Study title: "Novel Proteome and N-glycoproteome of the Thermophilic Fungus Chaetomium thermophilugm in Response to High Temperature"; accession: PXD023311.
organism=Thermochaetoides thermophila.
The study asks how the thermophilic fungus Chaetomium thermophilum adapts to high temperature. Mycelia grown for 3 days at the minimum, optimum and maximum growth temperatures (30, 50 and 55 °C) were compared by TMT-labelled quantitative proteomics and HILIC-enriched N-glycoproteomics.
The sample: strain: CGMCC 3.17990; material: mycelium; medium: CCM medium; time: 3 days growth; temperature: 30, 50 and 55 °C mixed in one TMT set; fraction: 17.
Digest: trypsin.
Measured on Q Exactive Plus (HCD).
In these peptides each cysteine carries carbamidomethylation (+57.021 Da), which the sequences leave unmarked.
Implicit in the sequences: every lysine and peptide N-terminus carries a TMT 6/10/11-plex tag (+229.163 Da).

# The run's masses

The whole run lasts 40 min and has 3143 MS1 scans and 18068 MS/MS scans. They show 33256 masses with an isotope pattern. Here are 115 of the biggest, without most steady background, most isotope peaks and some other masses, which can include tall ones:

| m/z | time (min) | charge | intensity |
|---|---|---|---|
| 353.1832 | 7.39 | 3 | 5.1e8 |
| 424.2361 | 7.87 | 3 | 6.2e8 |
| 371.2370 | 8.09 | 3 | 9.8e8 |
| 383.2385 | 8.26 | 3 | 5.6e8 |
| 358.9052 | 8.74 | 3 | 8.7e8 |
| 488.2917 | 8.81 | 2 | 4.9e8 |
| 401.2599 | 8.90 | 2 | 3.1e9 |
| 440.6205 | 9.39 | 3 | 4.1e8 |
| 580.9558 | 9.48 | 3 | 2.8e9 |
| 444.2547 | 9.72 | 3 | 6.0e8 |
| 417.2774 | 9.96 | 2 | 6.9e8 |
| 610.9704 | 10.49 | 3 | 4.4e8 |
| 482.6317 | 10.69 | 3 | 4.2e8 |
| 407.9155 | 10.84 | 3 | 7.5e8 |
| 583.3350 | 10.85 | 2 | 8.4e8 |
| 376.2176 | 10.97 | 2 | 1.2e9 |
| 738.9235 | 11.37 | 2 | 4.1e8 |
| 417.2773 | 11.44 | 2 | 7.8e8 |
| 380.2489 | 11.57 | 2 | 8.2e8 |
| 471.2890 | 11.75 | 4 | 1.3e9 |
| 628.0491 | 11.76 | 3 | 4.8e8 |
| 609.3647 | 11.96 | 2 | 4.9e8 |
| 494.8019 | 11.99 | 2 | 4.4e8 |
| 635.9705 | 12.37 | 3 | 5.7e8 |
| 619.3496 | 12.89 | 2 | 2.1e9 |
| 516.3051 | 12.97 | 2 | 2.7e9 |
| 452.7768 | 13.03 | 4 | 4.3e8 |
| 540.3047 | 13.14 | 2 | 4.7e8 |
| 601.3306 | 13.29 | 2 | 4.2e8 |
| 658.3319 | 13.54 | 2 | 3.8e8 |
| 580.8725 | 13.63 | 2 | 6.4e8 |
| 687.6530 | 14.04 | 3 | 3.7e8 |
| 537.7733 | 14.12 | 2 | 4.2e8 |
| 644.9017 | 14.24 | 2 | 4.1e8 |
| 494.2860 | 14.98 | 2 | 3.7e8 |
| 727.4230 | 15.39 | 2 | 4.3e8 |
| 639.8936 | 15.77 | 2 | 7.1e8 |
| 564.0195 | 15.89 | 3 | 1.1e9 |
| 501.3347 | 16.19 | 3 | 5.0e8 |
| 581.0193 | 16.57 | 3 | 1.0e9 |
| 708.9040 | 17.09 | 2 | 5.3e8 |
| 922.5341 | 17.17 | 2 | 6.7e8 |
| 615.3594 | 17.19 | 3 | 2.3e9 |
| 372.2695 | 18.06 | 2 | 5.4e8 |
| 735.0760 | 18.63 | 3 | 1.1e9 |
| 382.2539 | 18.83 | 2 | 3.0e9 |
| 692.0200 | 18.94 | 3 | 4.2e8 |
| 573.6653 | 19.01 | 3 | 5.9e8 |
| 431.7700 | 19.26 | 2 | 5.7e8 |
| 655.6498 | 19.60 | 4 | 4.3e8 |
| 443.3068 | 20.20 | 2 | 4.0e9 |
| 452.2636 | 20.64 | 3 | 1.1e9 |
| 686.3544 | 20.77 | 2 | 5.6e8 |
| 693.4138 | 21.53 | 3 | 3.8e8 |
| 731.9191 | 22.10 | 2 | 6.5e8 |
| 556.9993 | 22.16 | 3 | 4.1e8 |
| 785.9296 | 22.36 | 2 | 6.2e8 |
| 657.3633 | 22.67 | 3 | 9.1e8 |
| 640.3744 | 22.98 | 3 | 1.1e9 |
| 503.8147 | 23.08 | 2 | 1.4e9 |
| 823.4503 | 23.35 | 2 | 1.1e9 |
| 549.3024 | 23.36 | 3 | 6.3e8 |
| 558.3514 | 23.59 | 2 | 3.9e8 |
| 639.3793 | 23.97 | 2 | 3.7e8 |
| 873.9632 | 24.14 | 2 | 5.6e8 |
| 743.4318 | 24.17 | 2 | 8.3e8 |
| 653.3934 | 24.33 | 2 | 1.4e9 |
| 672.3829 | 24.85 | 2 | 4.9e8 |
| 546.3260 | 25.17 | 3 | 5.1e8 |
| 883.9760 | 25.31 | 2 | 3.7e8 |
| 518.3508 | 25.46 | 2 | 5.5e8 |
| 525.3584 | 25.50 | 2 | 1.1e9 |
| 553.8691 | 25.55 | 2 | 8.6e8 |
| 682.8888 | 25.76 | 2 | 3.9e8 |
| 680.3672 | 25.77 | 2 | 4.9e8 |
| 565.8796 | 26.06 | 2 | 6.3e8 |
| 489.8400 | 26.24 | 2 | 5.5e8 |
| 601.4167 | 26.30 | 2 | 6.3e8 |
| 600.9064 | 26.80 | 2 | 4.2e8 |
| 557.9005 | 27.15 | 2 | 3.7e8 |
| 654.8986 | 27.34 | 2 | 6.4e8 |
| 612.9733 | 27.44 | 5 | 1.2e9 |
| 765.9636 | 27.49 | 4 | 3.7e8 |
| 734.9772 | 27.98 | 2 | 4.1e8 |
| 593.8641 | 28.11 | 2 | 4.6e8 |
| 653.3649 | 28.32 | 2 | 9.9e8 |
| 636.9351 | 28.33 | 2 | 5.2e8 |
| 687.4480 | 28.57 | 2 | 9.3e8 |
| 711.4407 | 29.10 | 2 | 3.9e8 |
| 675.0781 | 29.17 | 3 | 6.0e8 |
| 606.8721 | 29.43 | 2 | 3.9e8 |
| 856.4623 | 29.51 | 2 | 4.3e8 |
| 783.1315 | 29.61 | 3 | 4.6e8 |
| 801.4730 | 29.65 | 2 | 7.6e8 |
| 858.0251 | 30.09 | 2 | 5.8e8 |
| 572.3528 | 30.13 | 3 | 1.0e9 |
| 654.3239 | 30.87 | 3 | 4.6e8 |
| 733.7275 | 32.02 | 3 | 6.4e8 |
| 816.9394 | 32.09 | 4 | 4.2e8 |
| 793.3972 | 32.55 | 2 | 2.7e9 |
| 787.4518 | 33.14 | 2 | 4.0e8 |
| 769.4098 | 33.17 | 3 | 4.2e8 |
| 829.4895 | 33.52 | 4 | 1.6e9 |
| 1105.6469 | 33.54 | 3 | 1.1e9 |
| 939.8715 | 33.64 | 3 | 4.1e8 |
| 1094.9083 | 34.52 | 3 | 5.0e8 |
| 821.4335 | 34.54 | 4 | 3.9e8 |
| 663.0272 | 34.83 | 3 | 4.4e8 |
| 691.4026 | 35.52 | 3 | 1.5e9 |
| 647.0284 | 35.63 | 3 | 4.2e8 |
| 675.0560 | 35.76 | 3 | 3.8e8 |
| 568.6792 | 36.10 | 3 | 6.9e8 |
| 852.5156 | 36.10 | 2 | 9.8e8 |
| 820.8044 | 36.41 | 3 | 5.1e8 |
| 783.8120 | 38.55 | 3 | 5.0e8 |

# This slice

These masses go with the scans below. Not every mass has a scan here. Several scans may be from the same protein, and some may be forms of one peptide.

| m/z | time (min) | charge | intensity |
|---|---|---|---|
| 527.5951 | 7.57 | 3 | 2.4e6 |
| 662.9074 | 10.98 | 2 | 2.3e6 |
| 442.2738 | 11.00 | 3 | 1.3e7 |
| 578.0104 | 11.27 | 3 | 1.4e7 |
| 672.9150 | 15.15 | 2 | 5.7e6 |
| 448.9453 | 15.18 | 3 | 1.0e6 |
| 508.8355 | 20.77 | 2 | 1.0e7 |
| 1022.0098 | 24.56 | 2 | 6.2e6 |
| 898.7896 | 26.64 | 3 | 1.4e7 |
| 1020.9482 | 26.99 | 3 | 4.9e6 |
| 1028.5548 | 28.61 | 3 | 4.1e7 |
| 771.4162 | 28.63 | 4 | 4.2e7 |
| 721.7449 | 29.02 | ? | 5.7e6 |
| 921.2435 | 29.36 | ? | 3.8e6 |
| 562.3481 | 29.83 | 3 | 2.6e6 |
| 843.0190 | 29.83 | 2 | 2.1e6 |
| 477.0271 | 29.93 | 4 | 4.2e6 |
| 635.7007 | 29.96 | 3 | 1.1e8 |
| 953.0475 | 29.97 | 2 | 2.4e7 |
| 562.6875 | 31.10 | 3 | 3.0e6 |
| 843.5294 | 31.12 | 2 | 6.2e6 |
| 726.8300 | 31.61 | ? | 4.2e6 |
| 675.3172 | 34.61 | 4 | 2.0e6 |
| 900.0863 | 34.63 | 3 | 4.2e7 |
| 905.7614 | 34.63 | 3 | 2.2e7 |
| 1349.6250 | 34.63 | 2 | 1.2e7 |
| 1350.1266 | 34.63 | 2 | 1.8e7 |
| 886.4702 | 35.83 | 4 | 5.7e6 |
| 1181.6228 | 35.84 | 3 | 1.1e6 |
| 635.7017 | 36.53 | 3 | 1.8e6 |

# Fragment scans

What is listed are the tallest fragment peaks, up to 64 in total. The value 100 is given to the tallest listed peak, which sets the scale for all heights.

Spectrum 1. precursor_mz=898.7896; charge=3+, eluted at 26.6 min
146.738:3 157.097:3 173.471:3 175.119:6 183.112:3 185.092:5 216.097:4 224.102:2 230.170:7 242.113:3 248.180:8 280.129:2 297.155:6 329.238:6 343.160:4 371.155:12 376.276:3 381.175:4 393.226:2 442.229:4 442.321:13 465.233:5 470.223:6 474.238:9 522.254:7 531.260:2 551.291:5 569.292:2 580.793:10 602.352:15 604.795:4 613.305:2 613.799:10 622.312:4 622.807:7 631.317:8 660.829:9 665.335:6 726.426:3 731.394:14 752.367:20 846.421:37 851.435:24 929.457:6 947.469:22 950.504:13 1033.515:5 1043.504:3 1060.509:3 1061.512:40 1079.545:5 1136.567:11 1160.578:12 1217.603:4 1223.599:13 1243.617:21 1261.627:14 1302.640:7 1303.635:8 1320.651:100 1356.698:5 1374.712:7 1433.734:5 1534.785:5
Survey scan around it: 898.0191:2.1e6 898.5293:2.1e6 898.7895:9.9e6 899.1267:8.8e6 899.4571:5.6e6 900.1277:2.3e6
Marked peaks:
175.119 → y1 +R
393.226 → y3 +AF
551.291 → y5 +GT
665.335 → y6 +N
752.367 → y7 +S
851.435 → y8 +V
950.504 → y9 +V
1079.545 → y10 +E
1136.567 → y11 +G
1223.599 → y12 +S
1320.651 → y13 +P
660.829 → y13^2
1433.734 → y14 +L
1534.785 → y15 +T
329.238 → b1 +V
442.321 → b2 +L
602.352 → b3 +C
731.394 → b4 +E
846.421 → b5 +D
947.469 → b6 +T
1061.512 → b7 +N
1160.578 → b8 +V
1261.627 → b9 +T
1374.712 → b10 +L
1302.640 → y13-18
1303.635 → y13-17
929.457 → b6-18
1043.504 → b7-18
1243.617 → b9-18
1356.698 → b10-18
1033.515 → a7
157.097 → int(PS-28)
185.092 → int(PS)
216.097 → int(TN)
224.102 → int(PSG-18)
242.113 → int(PSG)
371.155 → int(PSGE)
470.223 → int(PSGEV)
569.292 → int(PSGEVV)
230.170 → intact tag
Leading candidate: VLCEDTNVTLPSGEVVSNGTAFR
Chance of being right: 0.99
Protein: NAD-specific glutamate dehydrogenase (CTHT_0027020, G0S6V6, Chaetomium thermophilum)

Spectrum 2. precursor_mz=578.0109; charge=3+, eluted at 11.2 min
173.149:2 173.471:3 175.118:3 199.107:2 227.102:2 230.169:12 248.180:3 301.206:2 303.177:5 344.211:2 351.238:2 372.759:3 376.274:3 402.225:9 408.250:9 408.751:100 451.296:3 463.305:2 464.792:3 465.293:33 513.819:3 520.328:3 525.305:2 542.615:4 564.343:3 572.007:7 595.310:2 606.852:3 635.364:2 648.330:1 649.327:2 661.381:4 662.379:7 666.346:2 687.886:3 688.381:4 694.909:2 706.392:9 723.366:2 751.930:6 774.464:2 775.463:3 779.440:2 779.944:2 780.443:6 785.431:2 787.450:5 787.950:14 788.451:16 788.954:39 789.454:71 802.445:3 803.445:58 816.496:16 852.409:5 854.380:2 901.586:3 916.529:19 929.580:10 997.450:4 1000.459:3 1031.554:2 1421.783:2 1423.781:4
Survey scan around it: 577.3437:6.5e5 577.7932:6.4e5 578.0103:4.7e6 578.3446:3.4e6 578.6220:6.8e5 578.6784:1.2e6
Marked peaks:
376.274 → y1 +K
463.305 → y2 +S
520.328 → y3 +G
706.392 → y5 +EG
803.445 → y6 +P
402.225 → y6^2
916.529 → y7 +I
1031.554 → y8 +D
694.909 → y9^2 +K
344.211 → b1 +N
351.238 → b2^2 +K
816.496 → b3 +D
408.751 → b3^2
929.580 → b4 +I
465.293 → b4^2
513.819 → b5^2 +P
606.852 → b7^2 +EG
635.364 → b8^2 +G
688.381 → y5-18
785.431 → y6-18
901.586 → a4
572.007 → precursor-18^3
199.107 → int(PE-28)
227.102 → int(PE)
230.169 → intact tag
Leading candidate: NKDIPEGGSK
Chance of being right: 0.99
Protein: NAD-specific glutamate dehydrogenase (CTHT_0027020, G0S6V6, Chaetomium thermophilum)
Likely co-fragmented peptide: AYMAGEQR (2+, m/z 577.79): y1 175.118, y2 303.177, b3 595.310, b4 666.346, b5 723.366, b6 852.409, y7 854.380

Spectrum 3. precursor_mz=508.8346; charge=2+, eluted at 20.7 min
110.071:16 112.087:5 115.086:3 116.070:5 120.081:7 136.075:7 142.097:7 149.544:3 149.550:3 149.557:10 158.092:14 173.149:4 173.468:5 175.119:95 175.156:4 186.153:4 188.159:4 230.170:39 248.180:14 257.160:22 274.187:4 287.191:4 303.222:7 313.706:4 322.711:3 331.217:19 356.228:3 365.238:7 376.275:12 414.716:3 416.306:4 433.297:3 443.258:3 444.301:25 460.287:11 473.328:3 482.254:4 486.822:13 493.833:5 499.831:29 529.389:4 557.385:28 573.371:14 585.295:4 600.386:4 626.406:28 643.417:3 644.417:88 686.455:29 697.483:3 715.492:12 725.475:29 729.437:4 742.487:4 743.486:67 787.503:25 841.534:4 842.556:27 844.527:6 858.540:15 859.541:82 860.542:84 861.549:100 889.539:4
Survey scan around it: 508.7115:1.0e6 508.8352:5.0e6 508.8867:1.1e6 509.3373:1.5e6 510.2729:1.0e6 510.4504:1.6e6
Marked peaks:
175.119 → y1 +R
274.187 → y2 +V
460.287 → y4 +SV
573.371 → y5 +I
287.191 → y5^2
686.455 → y6 +L
331.217 → b1 +T
444.301 → b2 +L
557.385 → b3 +I
644.417 → b4 +S
743.486 → b5 +V
842.556 → b6 +V
158.092 → y1-17
257.160 → y2-17
356.228 → y3-17
443.258 → y4-17
626.406 → b4-18
725.475 → b5-18
303.222 → a1
416.306 → a2
529.389 → a3
715.492 → a5
499.831 → precursor-18^2
112.087 → Imm-R-17
230.170 → intact tag
Leading candidate: TLISVVR
Chance of being right: 0.99
Protein: Ribosomal protein L19 (CTHT_0047080, G0S9T3, Chaetomium thermophilum)

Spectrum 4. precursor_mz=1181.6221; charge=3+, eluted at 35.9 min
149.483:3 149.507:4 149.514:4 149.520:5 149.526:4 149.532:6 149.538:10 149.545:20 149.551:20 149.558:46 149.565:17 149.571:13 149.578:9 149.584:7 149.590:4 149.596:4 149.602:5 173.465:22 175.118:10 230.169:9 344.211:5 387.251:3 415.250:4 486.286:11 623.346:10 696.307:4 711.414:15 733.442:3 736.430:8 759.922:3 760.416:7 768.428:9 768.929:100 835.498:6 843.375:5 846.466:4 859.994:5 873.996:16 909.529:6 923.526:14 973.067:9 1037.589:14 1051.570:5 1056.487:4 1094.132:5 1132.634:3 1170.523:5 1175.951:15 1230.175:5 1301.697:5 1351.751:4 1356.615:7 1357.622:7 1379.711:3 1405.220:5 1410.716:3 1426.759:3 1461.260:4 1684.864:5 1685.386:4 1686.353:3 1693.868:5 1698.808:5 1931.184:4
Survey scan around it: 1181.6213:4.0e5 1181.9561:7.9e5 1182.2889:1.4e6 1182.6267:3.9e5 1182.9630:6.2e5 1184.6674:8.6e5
Marked peaks:
175.118 → y1 +R
696.307 → y5
843.375 → y6 +F
1056.487 → y8 +NV
1170.523 → y9 +N
1356.615 → y10 +W
344.211 → b1 +N
415.250 → b2 +A
486.286 → b3 +A
623.346 → b4 +H
736.430 → b5 +L
835.498 → b6 +V
711.414 → b9^2 +NKD
768.929 → b10^2 +D
873.996 → b12^2 +PL
923.526 → b13^2 +V
973.067 → b14^2 +V
1037.589 → b15^2 +E
1094.132 → b16^2 +I
1684.864 → b25^2
759.922 → b10-18^2
760.416 → b10-17^2
387.251 → a2
1175.951 → precursor-17^3
230.169 → intact tag
1357.622 → y10 iso1
Leading candidate: NAAHLVNKDDPLVVEIWNNVFMQFDR
Chance of being right: 0.99
Protein: Alanine--tRNA ligase (ALA1, G0SF58, Chaetomium thermophilum)

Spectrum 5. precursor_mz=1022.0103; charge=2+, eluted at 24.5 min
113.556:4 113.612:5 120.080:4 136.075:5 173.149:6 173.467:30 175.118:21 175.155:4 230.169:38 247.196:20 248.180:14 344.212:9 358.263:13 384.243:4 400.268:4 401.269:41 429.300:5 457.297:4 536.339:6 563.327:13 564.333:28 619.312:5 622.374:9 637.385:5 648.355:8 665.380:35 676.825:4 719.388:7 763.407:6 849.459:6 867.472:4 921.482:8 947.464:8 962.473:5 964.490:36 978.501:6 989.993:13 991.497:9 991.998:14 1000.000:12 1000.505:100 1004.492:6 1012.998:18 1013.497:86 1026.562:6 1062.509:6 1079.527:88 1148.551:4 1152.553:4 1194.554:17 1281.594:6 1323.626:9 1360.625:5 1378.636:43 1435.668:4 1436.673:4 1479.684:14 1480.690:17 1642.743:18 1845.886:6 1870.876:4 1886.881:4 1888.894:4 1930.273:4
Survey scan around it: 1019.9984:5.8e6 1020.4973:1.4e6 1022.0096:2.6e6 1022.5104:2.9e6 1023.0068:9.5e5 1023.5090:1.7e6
Marked peaks:
175.118 → y1 +R
619.312 → y5
1323.626 → y11
344.212 → b1 +N
457.297 → b2 +L
719.388 → b4 +FD
962.473 → b6 +EN
429.300 → a2
1012.998 → precursor-17^2
120.080 → Imm-F
136.075 → Imm-Y
230.169 → intact tag
1013.497 → precursor-17^2 iso1
Leading candidate: NLFDENYNLASTQQR with an M+1 precursor
Chance of being right: 0.65
Protein: NAD-specific glutamate dehydrogenase (CTHT_0027020, G0S6V6, Chaetomium thermophilum), if the peptide is right

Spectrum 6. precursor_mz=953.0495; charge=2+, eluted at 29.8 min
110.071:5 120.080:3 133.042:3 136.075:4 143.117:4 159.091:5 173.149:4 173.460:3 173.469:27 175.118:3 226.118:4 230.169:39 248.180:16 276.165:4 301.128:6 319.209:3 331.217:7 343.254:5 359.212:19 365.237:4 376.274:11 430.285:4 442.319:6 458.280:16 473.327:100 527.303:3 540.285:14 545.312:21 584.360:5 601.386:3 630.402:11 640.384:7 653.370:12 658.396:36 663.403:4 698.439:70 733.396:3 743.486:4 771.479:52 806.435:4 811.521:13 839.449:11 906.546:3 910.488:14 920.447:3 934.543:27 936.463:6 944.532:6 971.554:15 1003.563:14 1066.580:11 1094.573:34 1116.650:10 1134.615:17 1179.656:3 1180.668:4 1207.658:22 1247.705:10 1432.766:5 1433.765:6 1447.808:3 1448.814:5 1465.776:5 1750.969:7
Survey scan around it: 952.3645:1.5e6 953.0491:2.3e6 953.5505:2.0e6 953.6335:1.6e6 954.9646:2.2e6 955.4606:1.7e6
Marked peaks:
376.274 → y1 +K
473.327 → y2 +P
601.386 → y3 +Q
698.439 → y4 +P
811.521 → y5 +L
971.554 → y6 +C
1134.615 → y7 +Y
1247.705 → y8 +L
1447.808 → y10 +SL
359.212 → b1 +E
458.280 → b2 +V
545.312 → b3 +S
658.396 → b4 +L
771.479 → b5 +L
934.543 → b6 +Y
1094.573 → b7 +C
1207.658 → b8 +L
1432.766 → b10 +PQ
584.360 → y3-17
527.303 → b3-18
640.384 → b4-18
331.217 → a1
430.285 → a2
630.402 → a4
743.486 → a5
906.546 → a6
1066.580 → a7
1179.656 → a8
944.532 → precursor-17^2
226.118 → int(PQ)
133.042 → Imm-C(cam)
136.075 → Imm-Y
230.169 → intact tag
1180.668 → a8 iso1
1433.765 → b10 iso1
1448.814 → y10 iso1
Leading candidate: EVSLLYCLPQPK
Chance of being right: 0.99
Protein: NAD-specific glutamate dehydrogenase (CTHT_0027020, G0S6V6, Chaetomium thermophilum)

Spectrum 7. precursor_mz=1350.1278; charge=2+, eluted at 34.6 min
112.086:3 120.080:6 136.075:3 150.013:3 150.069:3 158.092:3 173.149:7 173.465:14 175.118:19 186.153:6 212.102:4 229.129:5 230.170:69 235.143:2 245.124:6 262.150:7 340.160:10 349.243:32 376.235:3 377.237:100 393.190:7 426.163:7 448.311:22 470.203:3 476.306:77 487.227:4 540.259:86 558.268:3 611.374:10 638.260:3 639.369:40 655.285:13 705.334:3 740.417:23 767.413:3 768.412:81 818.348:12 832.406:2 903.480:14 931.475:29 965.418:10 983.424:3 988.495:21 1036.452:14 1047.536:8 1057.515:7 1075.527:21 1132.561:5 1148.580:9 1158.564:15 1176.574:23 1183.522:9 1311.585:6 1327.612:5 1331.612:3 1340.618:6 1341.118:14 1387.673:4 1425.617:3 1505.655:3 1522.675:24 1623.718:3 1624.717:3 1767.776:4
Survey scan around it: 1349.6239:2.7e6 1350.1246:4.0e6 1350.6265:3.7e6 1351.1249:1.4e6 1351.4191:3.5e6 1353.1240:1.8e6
Marked peaks:
175.118 → y1 +R
262.150 → y2 +S
393.190 → y3 +M
540.259 → y4 +F
655.285 → y5 +D
818.348 → y6 +Y
965.418 → y7 +F
1036.452 → y8 +A
1183.522 → y9 +F
1311.585 → y10 +Q
1425.617 → y11 +N
1522.675 → y12 +P
1623.718 → y13 +T
1767.776 → y15 +GS
377.237 → b1 +F
476.306 → b2 +V
639.369 → b3 +Y
768.412 → b4 +E
931.475 → b5 +Y
988.495 → b6 +G
1075.527 → b7 +S
1176.574 → b8 +T
1387.673 → b10 +PN
158.092 → y1-17
245.124 → y2-17
638.260 → y5-17
1505.655 → y12-17
1057.515 → b7-18
1158.564 → b8-18
349.243 → a1
448.311 → a2
611.374 → a3
740.417 → a4
903.480 → a5
1047.536 → a7
1148.580 → a8
1340.618 → precursor-18^2
1341.118 → precursor-17^2
212.102 → int(PN)
340.160 → int(PNQ)
426.163 → int(FYD)
487.227 → int(PNQF)
558.268 → int(PNQFA)
705.334 → int(PNQFAF)
112.086 → Imm-R-17
120.080 → Imm-F
136.075 → Imm-Y
230.170 → intact tag
1624.717 → y13 iso1
Leading candidate: FVYEYGSTPNQFAFYDFMSR with an M+1 precursor
Chance of being right: 0.99
Protein: NAD-specific glutamate dehydrogenase (CTHT_0027020, G0S6V6, Chaetomium thermophilum)

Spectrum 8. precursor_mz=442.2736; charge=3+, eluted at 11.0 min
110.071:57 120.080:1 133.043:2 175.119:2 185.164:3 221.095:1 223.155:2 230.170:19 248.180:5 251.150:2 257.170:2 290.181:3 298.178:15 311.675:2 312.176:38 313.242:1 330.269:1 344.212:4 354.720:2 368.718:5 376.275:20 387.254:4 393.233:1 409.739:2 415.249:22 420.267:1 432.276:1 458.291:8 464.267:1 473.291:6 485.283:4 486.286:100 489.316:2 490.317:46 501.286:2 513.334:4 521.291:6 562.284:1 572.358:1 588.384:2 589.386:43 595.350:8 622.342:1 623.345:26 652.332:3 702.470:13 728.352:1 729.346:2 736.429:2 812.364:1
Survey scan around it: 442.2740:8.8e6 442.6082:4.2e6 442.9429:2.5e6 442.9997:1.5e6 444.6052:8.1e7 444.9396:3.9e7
Compared with scan 4, the neutral mass is about 2218.05 Da lighter. The peaks in common include that scan's b1, b2, b3, b4 and b5.
Marked peaks:
376.275 → y1 +K
490.317 → y2 +N
589.386 → y3 +V
702.470 → y4 +L
420.267 → y5^2 +H
344.212 → b1 +N
415.249 → b2 +A
486.286 → b3 +A
623.345 → b4 +H
312.176 → b4^2
736.429 → b5 +L
368.718 → b5^2
473.291 → y2-17
572.358 → y3-17
409.739 → b6-17^2
387.254 → a2
458.291 → a3
595.350 → a4
223.155 → int(HL-28)
251.150 → int(HL)
110.071 → Imm-H
230.170 → intact tag
Leading candidate: NAAHLVNK
Chance of being right: 0.99
Protein: Alanine--tRNA ligase (ALA1, G0SF58, Chaetomium thermophilum)

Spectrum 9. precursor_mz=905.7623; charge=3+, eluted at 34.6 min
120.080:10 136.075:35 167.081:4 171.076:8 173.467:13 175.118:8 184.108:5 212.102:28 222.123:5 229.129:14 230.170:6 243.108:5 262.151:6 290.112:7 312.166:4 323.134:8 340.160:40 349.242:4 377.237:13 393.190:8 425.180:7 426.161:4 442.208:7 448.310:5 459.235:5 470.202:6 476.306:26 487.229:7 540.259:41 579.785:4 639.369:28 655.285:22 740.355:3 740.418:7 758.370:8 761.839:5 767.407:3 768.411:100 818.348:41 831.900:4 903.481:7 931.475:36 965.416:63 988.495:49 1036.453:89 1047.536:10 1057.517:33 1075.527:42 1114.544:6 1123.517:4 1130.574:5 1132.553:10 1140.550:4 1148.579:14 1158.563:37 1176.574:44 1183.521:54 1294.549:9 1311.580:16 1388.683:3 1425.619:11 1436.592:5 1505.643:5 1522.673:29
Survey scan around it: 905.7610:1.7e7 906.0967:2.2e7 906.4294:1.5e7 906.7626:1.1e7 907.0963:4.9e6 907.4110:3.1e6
Marked peaks:
175.118 → y1 +R
262.151 → y2 +S
393.190 → y3 +M
540.259 → y4 +F
655.285 → y5 +D
818.348 → y6 +Y
965.416 → y7 +F
1036.453 → y8 +A
1183.521 → y9 +F
1311.580 → y10 +Q
1425.619 → y11 +N
377.237 → b1 +F
476.306 → b2 +V
639.369 → b3 +Y
768.411 → b4 +E
931.475 → b5 +Y
988.495 → b6 +G
1075.527 → b7 +S
1176.574 → b8 +T
1294.549 → y10-17
1057.517 → b7-18
1158.563 → b8-18
349.242 → a1
448.310 → a2
740.418 → a4
903.481 → a5
1047.536 → a7
1148.579 → a8
243.108 → int(NQ)
120.080 → Imm-F
136.075 → Imm-Y
230.170 → intact tag
Leading candidate: FVYEYGSTP(ox)NQFAFYDFMSR with an M+1 precursor
Chance of being right: 0.90
Protein: NAD-specific glutamate dehydrogenase (CTHT_0027020, G0S6V6, Chaetomium thermophilum)

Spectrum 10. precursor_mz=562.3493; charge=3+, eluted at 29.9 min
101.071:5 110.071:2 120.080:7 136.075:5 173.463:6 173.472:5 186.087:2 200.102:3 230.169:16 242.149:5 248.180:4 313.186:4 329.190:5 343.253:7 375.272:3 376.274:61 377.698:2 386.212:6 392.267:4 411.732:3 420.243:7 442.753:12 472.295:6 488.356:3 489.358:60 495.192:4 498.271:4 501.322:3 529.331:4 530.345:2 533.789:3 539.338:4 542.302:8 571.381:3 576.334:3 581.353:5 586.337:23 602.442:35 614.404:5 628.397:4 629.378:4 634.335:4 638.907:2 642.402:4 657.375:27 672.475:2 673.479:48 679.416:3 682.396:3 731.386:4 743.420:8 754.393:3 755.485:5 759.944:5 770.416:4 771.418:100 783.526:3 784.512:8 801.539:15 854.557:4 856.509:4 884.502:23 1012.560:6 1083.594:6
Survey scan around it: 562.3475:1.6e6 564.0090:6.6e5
Marked peaks:
376.274 → y1 +K
489.358 → y2 +L
602.442 → y3 +L
673.479 → y4 +A
801.539 → y5 +Q
343.253 → b1 +L
472.295 → b2 +E
586.337 → b3 +N
657.375 → b4 +A
771.418 → b5 +N
884.502 → b6 +I
1012.560 → b7 +Q
1083.594 → b8 +A
784.512 → y5-17
754.393 → b5-17
629.378 → a4
743.420 → a5
856.509 → a6
186.087 → int(NA)
200.102 → int(QA)
242.149 → int(IQ)
313.186 → int(IQA)
101.071 → Imm-Q
230.169 → intact tag
Leading candidate: LENANIQALLK
Chance of being right: 0.99
Protein: Ribosomal protein L19 (CTHT_0047080, G0S9T3, Chaetomium thermophilum)

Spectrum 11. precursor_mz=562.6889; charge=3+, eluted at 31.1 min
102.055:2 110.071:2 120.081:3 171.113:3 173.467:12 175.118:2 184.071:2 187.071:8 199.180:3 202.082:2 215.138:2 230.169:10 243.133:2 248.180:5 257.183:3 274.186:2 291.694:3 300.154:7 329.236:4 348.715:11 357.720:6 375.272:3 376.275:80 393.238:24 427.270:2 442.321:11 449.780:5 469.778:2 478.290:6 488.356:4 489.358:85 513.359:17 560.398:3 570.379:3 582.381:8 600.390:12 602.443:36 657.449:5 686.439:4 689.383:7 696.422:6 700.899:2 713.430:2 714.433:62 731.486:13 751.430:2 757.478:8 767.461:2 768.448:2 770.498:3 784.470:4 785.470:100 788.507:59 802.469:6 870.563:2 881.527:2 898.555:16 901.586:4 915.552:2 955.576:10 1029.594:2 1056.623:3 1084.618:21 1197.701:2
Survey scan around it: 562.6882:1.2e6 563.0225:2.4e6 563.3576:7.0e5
Marked peaks:
376.275 → y1 +K
489.358 → y2 +I
602.443 → y3 +L
731.486 → y4 +E
788.507 → y5 +G
901.586 → y6 +L
329.236 → b1 +V
442.321 → b2 +I
513.359 → b3 +A
600.390 → b4 +S
714.433 → b5 +N
785.470 → b6 +A
898.555 → b7 +L
955.576 → b8 +G
1084.618 → b9 +E
1197.701 → b10 +L
770.498 → y5-18
582.381 → b4-18
696.422 → b5-18
767.461 → b6-18
768.448 → b6-17
881.527 → b7-17
686.439 → a5
757.478 → a6
870.563 → a7
1056.623 → a9
171.113 → int(LG)
184.071 → int(SN-18)
187.071 → int(GE)
202.082 → int(SN)
215.138 → int(EL-28)
243.133 → int(EL)
300.154 → int(LGE)
102.055 → Imm-E
230.169 → intact tag
Leading candidate: VIASNALGELIK
Chance of being right: 0.99
Protein: Ribosomal protein L19 (CTHT_0047080, G0S9T3, Chaetomium thermophilum)

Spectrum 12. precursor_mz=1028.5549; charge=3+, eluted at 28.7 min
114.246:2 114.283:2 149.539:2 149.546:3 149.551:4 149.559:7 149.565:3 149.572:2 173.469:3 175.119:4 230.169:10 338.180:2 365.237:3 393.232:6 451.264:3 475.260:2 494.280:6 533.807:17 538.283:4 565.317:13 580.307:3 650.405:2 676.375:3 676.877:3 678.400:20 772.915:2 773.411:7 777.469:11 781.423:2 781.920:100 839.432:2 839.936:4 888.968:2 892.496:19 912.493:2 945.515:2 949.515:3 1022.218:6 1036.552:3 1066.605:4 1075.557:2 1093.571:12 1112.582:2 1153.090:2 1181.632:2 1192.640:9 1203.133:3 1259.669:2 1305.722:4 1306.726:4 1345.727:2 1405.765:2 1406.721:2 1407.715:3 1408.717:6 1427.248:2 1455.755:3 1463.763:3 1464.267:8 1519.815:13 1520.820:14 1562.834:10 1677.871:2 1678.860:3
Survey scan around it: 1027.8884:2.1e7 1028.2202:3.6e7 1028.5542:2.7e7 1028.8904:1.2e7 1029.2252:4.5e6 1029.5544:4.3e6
Marked peaks:
175.119 → y1 +R
338.180 → y2 +Y
451.264 → y3 +L
580.307 → y4 +E
1066.605 → y6 +KE
533.807 → y6^2
1181.632 → y7 +D
676.375 → y9^2 +GI
1562.834 → y11 +PN
781.920 → y11^2
1677.871 → y12 +D
839.432 → y12^2
888.968 → y13^2 +V
945.515 → y14^2 +L
1153.090 → y19^2
393.232 → b1 +Y
494.280 → b2 +T
565.317 → b3 +A
678.400 → b4 +I
777.469 → b5 +V
892.496 → b6 +D
949.515 → b7 +G
1036.552 → b8 +S
1093.571 → b9 +G
1192.640 → b10 +V
1305.722 → b11 +L
1519.815 → b13 +VD
772.915 → y11-18^2
773.411 → y11-17^2
1075.557 → b9-18
365.237 → a1
650.405 → a4
1022.218 → precursor-17^3
230.169 → intact tag
676.877 → y9^2 iso1
839.936 → y12^2 iso1
1306.726 → b11 iso1
1520.820 → b13 iso1
1678.860 → y12 iso1
Leading candidate: YTAIVDGSGVLVDPNGIDKEELYR with an M+2 precursor
Chance of being right: 0.99
Protein: NAD-specific glutamate dehydrogenase (CTHT_0027020, G0S6V6, Chaetomium thermophilum)

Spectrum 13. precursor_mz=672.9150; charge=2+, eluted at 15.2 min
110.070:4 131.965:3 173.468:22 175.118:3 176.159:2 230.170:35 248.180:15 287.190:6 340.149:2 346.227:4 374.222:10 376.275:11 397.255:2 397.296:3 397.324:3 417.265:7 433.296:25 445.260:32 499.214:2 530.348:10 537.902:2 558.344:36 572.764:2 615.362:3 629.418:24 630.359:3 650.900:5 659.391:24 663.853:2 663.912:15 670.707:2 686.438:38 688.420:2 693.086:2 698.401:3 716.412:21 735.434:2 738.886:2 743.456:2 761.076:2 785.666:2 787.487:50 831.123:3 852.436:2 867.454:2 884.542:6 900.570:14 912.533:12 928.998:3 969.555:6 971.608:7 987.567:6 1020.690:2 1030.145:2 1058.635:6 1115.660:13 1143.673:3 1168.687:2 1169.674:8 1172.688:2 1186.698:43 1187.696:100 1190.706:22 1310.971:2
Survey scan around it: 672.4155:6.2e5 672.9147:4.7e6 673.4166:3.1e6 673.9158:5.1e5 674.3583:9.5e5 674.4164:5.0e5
Marked peaks:
376.275 → y1 +K
433.296 → y2 +G
629.418 → y4 +PV
686.438 → y5 +G
787.487 → y6 +T
900.570 → y7 +I
971.608 → y8 +A
1058.635 → y9 +S
287.190 → b1 +G
374.222 → b2 +S
445.260 → b3 +A
558.344 → b4 +I
659.391 → b5 +T
716.412 → b6 +G
912.533 → b8 +PV
969.555 → b9 +G
698.401 → b6-18
346.227 → a2
417.265 → a3
530.348 → a4
688.420 → a6
884.542 → a8
663.912 → precursor-18^2
230.170 → intact tag
Leading candidate: GSAITGPVGK
Chance of being right: 0.99
Protein: 60S ribosomal protein l23-like protein (CTHT_0074440, G0SI44, Chaetomium thermophilum)

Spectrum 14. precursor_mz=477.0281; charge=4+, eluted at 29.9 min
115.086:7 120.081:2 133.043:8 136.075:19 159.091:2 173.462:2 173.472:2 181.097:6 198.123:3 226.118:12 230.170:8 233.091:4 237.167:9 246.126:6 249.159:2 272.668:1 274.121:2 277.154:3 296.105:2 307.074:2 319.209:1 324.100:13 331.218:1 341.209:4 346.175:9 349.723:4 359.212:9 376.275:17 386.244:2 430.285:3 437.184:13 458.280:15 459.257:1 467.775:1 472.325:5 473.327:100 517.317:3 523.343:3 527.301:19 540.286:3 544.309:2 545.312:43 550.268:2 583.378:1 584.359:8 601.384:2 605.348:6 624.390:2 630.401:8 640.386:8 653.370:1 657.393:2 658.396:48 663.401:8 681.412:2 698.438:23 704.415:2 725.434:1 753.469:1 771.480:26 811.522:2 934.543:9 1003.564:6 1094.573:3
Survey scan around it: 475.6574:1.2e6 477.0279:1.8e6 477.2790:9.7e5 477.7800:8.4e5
Same neutral mass as scan 6, in a different charge state and at about the same time. Recurring here: scan 6's b5, b6, b7, y1, y2, y3, y4 and y5.
Marked peaks:
376.275 → y1 +K
473.327 → y2 +P
237.167 → y2^2
601.384 → y3 +Q
698.438 → y4 +P
349.723 → y4^2
811.522 → y5 +L
359.212 → b1 +E
458.280 → b2 +V
545.312 → b3 +S
658.396 → b4 +L
771.480 → b5 +L
934.543 → b6 +Y
1094.573 → b7 +C
583.378 → y3-18
584.359 → y3-17
681.412 → y4-17
341.209 → y4-17^2
527.301 → b3-18
640.386 → b4-18
753.469 → b5-18
331.218 → a1
430.285 → a2
517.317 → a3
630.401 → a4
198.123 → int(PQ-28)
226.118 → int(PQ)
246.126 → int(CL-28)
249.159 → int(LY-28)
274.121 → int(CL)
277.154 → int(LY)
296.105 → int(YC-28)
324.100 → int(YC)
437.184 → int(LYC)
550.268 → int(LLYC)
133.043 → Imm-C(cam)
136.075 → Imm-Y
230.170 → intact tag
Leading candidate: EVSLLYCLPQPK
Chance of being right: 0.99
Protein: NAD-specific glutamate dehydrogenase (CTHT_0027020, G0S6V6, Chaetomium thermophilum)

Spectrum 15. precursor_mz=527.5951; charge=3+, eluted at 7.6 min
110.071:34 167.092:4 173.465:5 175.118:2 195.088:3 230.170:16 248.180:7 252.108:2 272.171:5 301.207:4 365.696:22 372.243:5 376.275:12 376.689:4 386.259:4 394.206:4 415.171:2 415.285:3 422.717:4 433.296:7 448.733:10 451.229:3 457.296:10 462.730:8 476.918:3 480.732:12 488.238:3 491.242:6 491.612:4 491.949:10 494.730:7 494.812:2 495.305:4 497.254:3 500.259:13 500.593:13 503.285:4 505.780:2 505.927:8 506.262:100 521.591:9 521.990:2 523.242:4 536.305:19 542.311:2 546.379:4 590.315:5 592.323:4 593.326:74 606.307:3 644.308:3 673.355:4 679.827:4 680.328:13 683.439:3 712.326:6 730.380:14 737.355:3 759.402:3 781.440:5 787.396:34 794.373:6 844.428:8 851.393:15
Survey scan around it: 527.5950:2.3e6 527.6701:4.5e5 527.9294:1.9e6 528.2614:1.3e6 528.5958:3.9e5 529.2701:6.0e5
Marked peaks:
376.275 → y1 +K
536.305 → y2 +C
593.326 → y3 +G
730.380 → y4 +H
365.696 → y4^2
394.206 → y5^2 +G
844.428 → y6 +G
422.717 → y6^2
301.207 → b1 +A
372.243 → b2 +A
503.285 → b3 +M
590.315 → b4 +S
737.355 → b5 +M(ox)
794.373 → b6 +G
851.393 → b7 +G
494.730 → b8^2 +H
523.242 → b9^2 +G
673.355 → b5-64
787.396 → b7-64
506.262 → precursor-64^3
521.591 → precursor-18^3
167.092 → int(GH-28)
195.088 → int(GH)
252.108 → int(GGH)
110.071 → Imm-H
230.170 → intact tag
Leading candidate: AAMSM(ox)GGHGCK
Chance of being right: 0.85
Not ruled out: AAM(ox)SMGGHGCK, 0.15
Protein: Copper transport protein (CTHT_0071990, G0SFS9, Chaetomium thermophilum)

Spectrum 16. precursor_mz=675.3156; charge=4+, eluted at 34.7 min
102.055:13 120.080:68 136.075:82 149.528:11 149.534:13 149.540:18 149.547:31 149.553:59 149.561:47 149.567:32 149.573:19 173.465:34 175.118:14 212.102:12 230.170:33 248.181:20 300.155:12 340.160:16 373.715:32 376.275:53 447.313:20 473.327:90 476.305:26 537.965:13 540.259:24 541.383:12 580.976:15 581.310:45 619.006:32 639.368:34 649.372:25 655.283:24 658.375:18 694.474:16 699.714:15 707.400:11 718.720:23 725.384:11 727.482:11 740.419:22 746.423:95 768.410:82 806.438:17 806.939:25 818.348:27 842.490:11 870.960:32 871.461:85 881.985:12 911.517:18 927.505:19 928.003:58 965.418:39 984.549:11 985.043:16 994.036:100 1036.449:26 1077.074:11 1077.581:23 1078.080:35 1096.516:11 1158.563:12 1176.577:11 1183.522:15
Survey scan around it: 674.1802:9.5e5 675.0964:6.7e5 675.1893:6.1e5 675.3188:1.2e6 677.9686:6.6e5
Marked peaks:
175.118 → y1 +R
540.259 → y4 +FMS
655.283 → y5 +D
818.348 → y6 +Y
965.418 → y7 +F
1036.449 → y8 +A
1183.522 → y9 +F
476.305 → b2 +FV
639.368 → b3 +Y
768.410 → b4 +E
1176.577 → b8
1158.563 → b8-18
740.419 → a4
340.160 → int(PNQ)
102.055 → Imm-E
120.080 → Imm-F
136.075 → Imm-Y
230.170 → intact tag
Leading candidate: FVYEYGSTPNQFAFYDFMSR
Chance of being right: 0.99
Protein: NAD-specific glutamate dehydrogenase (CTHT_0027020, G0S6V6, Chaetomium thermophilum)

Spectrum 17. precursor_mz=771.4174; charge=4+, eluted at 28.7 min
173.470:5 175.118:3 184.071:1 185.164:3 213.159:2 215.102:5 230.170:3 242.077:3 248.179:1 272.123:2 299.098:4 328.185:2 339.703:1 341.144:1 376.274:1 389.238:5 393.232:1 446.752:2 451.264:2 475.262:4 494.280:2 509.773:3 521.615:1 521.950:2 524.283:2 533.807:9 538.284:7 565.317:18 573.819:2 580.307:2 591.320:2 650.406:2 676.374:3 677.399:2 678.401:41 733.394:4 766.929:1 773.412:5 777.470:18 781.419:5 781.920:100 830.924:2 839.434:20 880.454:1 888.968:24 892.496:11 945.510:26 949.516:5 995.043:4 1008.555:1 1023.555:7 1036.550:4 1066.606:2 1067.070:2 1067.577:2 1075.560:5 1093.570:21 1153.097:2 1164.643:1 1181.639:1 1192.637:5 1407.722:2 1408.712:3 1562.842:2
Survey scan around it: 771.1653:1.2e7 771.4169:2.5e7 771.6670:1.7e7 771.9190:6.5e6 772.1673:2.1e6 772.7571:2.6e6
Marked peaks:
175.118 → y1 +R
451.264 → y3 +LY
580.307 → y4 +E
1066.606 → y6 +KE
533.807 → y6^2
1181.639 → y7 +D
591.320 → y7^2
676.374 → y9^2 +GI
733.394 → y10^2 +N
1562.842 → y11 +P
781.920 → y11^2
521.615 → y11^3
839.434 → y12^2 +D
888.968 → y13^2 +V
945.510 → y14^2 +L
995.043 → y15^2 +V
1023.555 → y16^2 +G
1067.070 → y17^2 +S
1153.097 → y19^2 +DG
393.232 → b1 +Y
494.280 → b2 +T
565.317 → b3 +A
678.401 → b4 +I
777.470 → b5 +V
892.496 → b6 +D
949.516 → b7 +G
1036.550 → b8 +S
1093.570 → b9 +G
1192.637 → b10 +V
773.412 → y11-17^2
830.924 → y12-17^2
880.454 → y13-17^2
1075.560 → b9-18
650.406 → a4
1008.555 → a8
1164.643 → a10
185.164 → int(IV-28)
213.159 → int(IV)
215.102 → int(VD)
272.123 → int(VDG)
328.185 → int(IVD)
230.170 → intact tag
521.950 → y11^3 iso1
1067.577 → y17^2 iso1
Leading candidate: YTAIVDGSGVLVDPNGIDKEELYR with an M+1 precursor
Chance of being right: 0.99
Protein: NAD-specific glutamate dehydrogenase (CTHT_0027020, G0S6V6, Chaetomium thermophilum)

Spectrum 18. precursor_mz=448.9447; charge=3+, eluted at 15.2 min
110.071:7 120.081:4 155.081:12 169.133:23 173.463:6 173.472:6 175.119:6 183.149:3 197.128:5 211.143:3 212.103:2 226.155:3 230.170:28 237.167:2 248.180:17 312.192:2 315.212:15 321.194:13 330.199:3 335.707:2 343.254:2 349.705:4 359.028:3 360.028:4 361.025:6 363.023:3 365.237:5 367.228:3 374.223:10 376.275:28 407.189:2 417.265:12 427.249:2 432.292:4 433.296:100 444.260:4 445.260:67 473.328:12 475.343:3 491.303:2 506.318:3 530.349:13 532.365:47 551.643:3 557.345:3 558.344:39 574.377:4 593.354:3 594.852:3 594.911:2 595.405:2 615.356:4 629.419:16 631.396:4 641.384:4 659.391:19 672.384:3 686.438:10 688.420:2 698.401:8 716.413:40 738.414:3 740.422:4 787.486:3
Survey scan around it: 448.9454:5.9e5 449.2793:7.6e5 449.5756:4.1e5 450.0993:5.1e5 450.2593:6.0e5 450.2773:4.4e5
Same neutral mass as scan 13, at another charge and at about the same time. Shared peaks include scan 13's b4, b5, b6, y1, y2, y4, y5 and y6.
Marked peaks:
376.275 → y1 +K
433.296 → y2 +G
532.365 → y3 +V
629.419 → y4 +P
315.212 → y4^2
686.438 → y5 +G
787.486 → y6 +T
374.223 → b2 +GS
445.260 → b3 +A
558.344 → b4 +I
659.391 → b5 +T
716.413 → b6 +G
427.249 → b3-18
641.384 → b5-18
698.401 → b6-18
417.265 → a3
530.349 → a4
631.396 → a5
688.420 → a6
155.081 → int(GP)
169.133 → int(PV-28)
197.128 → int(PV)
230.170 → intact tag
Leading candidate: GSAITGPVGK
Chance of being right: 0.99
Protein: 60S ribosomal protein l23-like protein (CTHT_0074440, G0SI44, Chaetomium thermophilum)

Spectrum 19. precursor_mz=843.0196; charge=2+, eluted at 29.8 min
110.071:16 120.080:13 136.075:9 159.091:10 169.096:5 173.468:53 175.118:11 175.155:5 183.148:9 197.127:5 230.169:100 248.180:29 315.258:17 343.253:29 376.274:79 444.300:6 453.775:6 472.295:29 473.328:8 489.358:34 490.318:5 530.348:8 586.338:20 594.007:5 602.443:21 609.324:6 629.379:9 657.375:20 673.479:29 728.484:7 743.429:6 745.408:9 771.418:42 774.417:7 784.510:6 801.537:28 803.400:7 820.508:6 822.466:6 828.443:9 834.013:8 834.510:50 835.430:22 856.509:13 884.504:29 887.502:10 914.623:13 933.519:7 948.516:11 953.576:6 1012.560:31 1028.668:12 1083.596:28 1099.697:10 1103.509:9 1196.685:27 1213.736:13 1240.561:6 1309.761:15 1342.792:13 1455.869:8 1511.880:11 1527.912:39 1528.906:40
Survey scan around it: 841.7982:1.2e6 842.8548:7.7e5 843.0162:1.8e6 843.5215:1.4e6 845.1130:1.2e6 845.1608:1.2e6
Same neutral mass as scan 10, in a different charge state and at about the same time. Recurring here: scan 10's b6, b7, b8, y1, y2, y3, y4 and y5.
Marked peaks:
376.274 → y1 +K
489.358 → y2 +L
602.443 → y3 +L
673.479 → y4 +A
801.537 → y5 +Q
914.623 → y6 +I
1028.668 → y7 +N
1099.697 → y8 +A
1213.736 → y9 +N
1342.792 → y10 +E
343.253 → b1 +L
472.295 → b2 +E
586.338 → b3 +N
657.375 → b4 +A
771.418 → b5 +N
884.504 → b6 +I
1012.560 → b7 +Q
1083.596 → b8 +A
1196.685 → b9 +L
1309.761 → b10 +L
784.510 → y5-17
315.258 → a1
444.300 → a2
629.379 → a4
856.509 → a6
834.013 → precursor-18^2
834.510 → precursor-17^2
230.169 → intact tag
Leading candidate: LENANIQALLK
Chance of being right: 0.99
Protein: Ribosomal protein L19 (CTHT_0047080, G0S9T3, Chaetomium thermophilum)

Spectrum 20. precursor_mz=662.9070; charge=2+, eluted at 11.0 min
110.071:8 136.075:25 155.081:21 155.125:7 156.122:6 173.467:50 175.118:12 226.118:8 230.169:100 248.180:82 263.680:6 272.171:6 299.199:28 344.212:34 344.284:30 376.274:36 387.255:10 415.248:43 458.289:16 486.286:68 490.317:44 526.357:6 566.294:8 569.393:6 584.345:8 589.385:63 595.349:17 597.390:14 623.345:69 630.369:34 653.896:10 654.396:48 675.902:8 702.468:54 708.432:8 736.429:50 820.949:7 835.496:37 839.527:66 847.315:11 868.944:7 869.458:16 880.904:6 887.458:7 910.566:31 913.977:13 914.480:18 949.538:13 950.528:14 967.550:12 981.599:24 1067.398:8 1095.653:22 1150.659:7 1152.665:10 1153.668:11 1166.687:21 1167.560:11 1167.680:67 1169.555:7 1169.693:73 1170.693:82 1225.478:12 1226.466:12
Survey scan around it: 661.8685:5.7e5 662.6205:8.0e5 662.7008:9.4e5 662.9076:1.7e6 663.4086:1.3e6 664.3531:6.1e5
The same neutral mass as scan 8, in a different charge state and at about the same time. The peaks in common include scan 8's b2, b3, b4, b5, y1, y2, y3 and y4.
Marked peaks:
376.274 → y1 +K
490.317 → y2 +N
589.385 → y3 +V
702.468 → y4 +L
839.527 → y5 +H
910.566 → y6 +A
981.599 → y7 +A
344.212 → b1 +N
415.248 → b2 +A
486.286 → b3 +A
623.345 → b4 +H
736.429 → b5 +L
835.496 → b6 +V
949.538 → b7 +N
387.255 → a2
458.289 → a3
595.349 → a4
708.432 → a5
653.896 → precursor-18^2
654.396 → precursor-17^2
110.071 → Imm-H
230.169 → intact tag
Leading candidate: NAAHLVNK
Chance of being right: 0.99
Protein: Alanine--tRNA ligase (ALA1, G0SF58, Chaetomium thermophilum)

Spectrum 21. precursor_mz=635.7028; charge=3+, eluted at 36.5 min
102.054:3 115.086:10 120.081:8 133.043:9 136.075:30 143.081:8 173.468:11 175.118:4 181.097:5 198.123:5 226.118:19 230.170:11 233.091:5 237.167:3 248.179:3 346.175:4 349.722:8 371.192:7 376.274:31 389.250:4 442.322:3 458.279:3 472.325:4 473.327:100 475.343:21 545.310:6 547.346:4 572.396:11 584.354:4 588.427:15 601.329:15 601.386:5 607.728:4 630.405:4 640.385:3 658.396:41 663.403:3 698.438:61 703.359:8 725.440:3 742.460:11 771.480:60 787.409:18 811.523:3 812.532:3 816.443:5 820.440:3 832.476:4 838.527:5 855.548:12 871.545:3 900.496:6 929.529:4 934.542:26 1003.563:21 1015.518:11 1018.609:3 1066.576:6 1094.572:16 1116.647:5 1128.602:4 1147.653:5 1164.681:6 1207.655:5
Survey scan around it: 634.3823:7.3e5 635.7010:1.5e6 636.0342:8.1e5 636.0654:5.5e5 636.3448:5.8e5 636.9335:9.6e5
The same neutral mass as scan 6, in a different charge state, but 7 min later. The peaks in common include scan 6's b6, b7, b8, y1, y2, y3, y4 and y5.
Marked peaks:
376.274 → y1 +K
473.327 → y2 +P
237.167 → y2^2
601.386 → y3 +Q
698.438 → y4 +P
349.722 → y4^2
811.523 → y5 +L
458.279 → b2 +EV
545.310 → b3 +S
658.396 → b4 +L
771.480 → b5 +L
934.542 → b6 +Y
1094.572 → b7 +C
1207.655 → b8 +L
584.354 → y3-17
640.385 → b4-18
630.405 → a4
1066.576 → a7
198.123 → int(PQ-28)
226.118 → int(PQ)
102.054 → Imm-E
133.043 → Imm-C(cam)
136.075 → Imm-Y
230.170 → intact tag
812.532 → y5 iso1
Leading candidate: EVSLLYCLPQPK
Chance of being right: 0.99
Protein: NAD-specific glutamate dehydrogenase (CTHT_0027020, G0S6V6, Chaetomium thermophilum)

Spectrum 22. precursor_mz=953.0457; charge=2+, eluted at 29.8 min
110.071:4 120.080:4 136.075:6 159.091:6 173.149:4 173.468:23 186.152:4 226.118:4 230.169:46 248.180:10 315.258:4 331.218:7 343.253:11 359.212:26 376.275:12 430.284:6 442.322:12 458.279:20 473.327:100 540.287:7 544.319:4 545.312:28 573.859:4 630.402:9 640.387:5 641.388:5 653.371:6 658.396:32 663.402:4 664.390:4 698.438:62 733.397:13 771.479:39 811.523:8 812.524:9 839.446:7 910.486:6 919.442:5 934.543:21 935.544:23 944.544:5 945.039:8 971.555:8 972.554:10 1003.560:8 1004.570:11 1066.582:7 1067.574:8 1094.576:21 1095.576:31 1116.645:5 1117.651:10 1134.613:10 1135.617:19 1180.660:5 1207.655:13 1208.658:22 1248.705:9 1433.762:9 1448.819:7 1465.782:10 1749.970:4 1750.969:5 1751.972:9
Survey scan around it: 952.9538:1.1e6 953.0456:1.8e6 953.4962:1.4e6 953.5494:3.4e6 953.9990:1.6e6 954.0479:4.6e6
Same neutral mass as scan 14, in a different charge state and at about the same time. Shared peaks include that scan's b4, b5, b6, b7, y1, y2, y4 and y5.
Marked peaks:
376.275 → y1 +K
473.327 → y2 +P
698.438 → y4 +PQ
811.523 → y5 +L
971.555 → y6 +C
1134.613 → y7 +Y
359.212 → b1 +E
458.279 → b2 +V
545.312 → b3 +S
658.396 → b4 +L
771.479 → b5 +L
934.543 → b6 +Y
1094.576 → b7 +C
1207.655 → b8 +L
640.387 → b4-18
331.218 → a1
430.284 → a2
630.402 → a4
1066.582 → a7
226.118 → int(PQ)
136.075 → Imm-Y
230.169 → intact tag
935.544 → b6 iso1
972.554 → y6 iso1
Leading candidate: EVSLLYCLPQPK
Chance of being right: 0.99
Protein: NAD-specific glutamate dehydrogenase (CTHT_0027020, G0S6V6, Chaetomium thermophilum)

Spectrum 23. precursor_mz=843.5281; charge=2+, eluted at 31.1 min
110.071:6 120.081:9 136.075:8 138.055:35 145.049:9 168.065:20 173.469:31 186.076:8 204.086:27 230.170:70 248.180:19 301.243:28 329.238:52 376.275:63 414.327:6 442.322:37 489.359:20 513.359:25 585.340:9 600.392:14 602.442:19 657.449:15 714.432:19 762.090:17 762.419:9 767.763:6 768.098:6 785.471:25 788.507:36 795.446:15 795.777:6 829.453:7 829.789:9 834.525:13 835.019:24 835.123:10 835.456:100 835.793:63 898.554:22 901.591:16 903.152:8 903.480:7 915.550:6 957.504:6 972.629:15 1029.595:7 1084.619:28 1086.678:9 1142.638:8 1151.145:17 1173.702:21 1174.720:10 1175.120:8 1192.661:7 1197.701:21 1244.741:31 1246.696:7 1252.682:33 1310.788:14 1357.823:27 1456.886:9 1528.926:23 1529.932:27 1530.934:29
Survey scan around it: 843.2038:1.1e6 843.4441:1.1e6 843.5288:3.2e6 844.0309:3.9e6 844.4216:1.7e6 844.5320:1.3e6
Same neutral mass as scan 11, at another charge and at about the same time. Shared peaks include that scan's b7, b9, b10, y1, y2, y3, y5 and y6.
Marked peaks:
376.275 → y1 +K
489.359 → y2 +I
602.442 → y3 +L
788.507 → y5 +GE
901.591 → y6 +L
972.629 → y7 +A
1086.678 → y8 +N
1173.702 → y9 +S
1244.741 → y10 +A
1357.823 → y11 +I
329.238 → b1 +V
442.322 → b2 +I
513.359 → b3 +A
600.392 → b4 +S
714.432 → b5 +N
785.471 → b6 +A
898.554 → b7 +L
1084.619 → b9 +GE
1197.701 → b10 +L
1310.788 → b11 +I
301.243 → a1
414.327 → a2
834.525 → precursor-18^2
835.019 → precursor-17^2
230.170 → intact tag
Leading candidate: VIASNALGELIK
Chance of being right: 0.99
Protein: Ribosomal protein L19 (CTHT_0047080, G0S9T3, Chaetomium thermophilum)

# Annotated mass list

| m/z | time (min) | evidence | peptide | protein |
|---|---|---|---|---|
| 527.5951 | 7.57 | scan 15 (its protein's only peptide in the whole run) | AAMSM(ox)GGHGCK (site uncertain) | Copper transport protein (G0SFS9) (rests on one peptide) |
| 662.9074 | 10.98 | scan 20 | NAAHLVNK | ALA1 |
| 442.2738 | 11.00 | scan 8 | NAAHLVNK | ALA1 |
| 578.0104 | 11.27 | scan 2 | NKDIPEGGSK | NAD-specific glutamate dehydrogenase (G0S6V6) |
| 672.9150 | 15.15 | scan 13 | GSAITGPVGK | 60S ribosomal protein l23-like protein (G0SI44) |
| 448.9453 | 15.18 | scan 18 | GSAITGPVGK | 60S ribosomal protein l23-like protein (G0SI44) |
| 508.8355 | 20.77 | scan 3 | TLISVVR | Ribosomal protein L19 (G0S9T3) |
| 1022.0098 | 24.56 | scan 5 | NLFDENYNLASTQQR with an M+1 precursor (uncertain) | NAD-specific glutamate dehydrogenase (G0S6V6), if the peptide is right |
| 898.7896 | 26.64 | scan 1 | VLCEDTNVTLPSGEVVSNGTAFR | NAD-specific glutamate dehydrogenase (G0S6V6) |
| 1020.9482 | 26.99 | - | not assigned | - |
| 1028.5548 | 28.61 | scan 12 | YTAIVDGSGVLVDPNGIDKEELYR with an M+2 precursor | NAD-specific glutamate dehydrogenase (G0S6V6) |
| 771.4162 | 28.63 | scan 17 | YTAIVDGSGVLVDPNGIDKEELYR with an M+1 precursor | NAD-specific glutamate dehydrogenase (G0S6V6) |
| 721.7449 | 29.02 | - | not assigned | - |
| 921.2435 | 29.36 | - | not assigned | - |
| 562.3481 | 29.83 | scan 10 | LENANIQALLK | Ribosomal protein L19 (G0S9T3) |
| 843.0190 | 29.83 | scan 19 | LENANIQALLK | Ribosomal protein L19 (G0S9T3) |
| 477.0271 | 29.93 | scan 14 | EVSLLYCLPQPK | NAD-specific glutamate dehydrogenase (G0S6V6) |
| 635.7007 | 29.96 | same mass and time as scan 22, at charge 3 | EVSLLYCLPQPK | NAD-specific glutamate dehydrogenase (G0S6V6) |
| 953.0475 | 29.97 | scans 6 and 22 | EVSLLYCLPQPK | NAD-specific glutamate dehydrogenase (G0S6V6) |
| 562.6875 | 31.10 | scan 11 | VIASNALGELIK | Ribosomal protein L19 (G0S9T3) |
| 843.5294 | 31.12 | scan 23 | VIASNALGELIK | Ribosomal protein L19 (G0S9T3) |
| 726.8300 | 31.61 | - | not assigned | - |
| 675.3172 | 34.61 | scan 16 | FVYEYGSTPNQFAFYDFMSR | NAD-specific glutamate dehydrogenase (G0S6V6) |
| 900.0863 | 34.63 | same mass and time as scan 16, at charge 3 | FVYEYGSTPNQFAFYDFMSR | NAD-specific glutamate dehydrogenase (G0S6V6) |
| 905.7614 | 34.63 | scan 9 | FVYEYGSTP(ox)NQFAFYDFMSR with an M+1 precursor | NAD-specific glutamate dehydrogenase (G0S6V6) |
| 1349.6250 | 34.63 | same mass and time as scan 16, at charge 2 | FVYEYGSTPNQFAFYDFMSR | NAD-specific glutamate dehydrogenase (G0S6V6) |
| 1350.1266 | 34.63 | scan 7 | FVYEYGSTPNQFAFYDFMSR with an M+1 precursor | NAD-specific glutamate dehydrogenase (G0S6V6) |
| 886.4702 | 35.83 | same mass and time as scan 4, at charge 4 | NAAHLVNKDDPLVVEIWNNVFMQFDR | ALA1 |
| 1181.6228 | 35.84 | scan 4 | NAAHLVNKDDPLVVEIWNNVFMQFDR | ALA1 |
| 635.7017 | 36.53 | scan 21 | EVSLLYCLPQPK | NAD-specific glutamate dehydrogenase (G0S6V6) |

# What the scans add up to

- Scans 1, 2, 6, 7, 9, 12, 14, 16, 17, 21 and 22: 5 peptides of NAD-specific glutamate dehydrogenase (CTHT_0027020, G0S6V6, Chaetomium thermophilum). These scans cover residues 390-401, 637-646, 791-814, 837-859 and 1075-1094 of its 1103 residues. Scan 5 may belong here too.
- Scans 3, 10, 11, 19 and 23: 3 peptides of Ribosomal protein L19 (CTHT_0047080, G0S9T3, Chaetomium thermophilum). These scans cover residues 515-525, 1920-1931 and 1983-1989 of its 2898 residues.
- Scans 4, 8 and 20: 2 peptides of Alanine--tRNA ligase (ALA1, G0SF58, Chaetomium thermophilum). These scans cover residues 346-371 of its 1105 residues.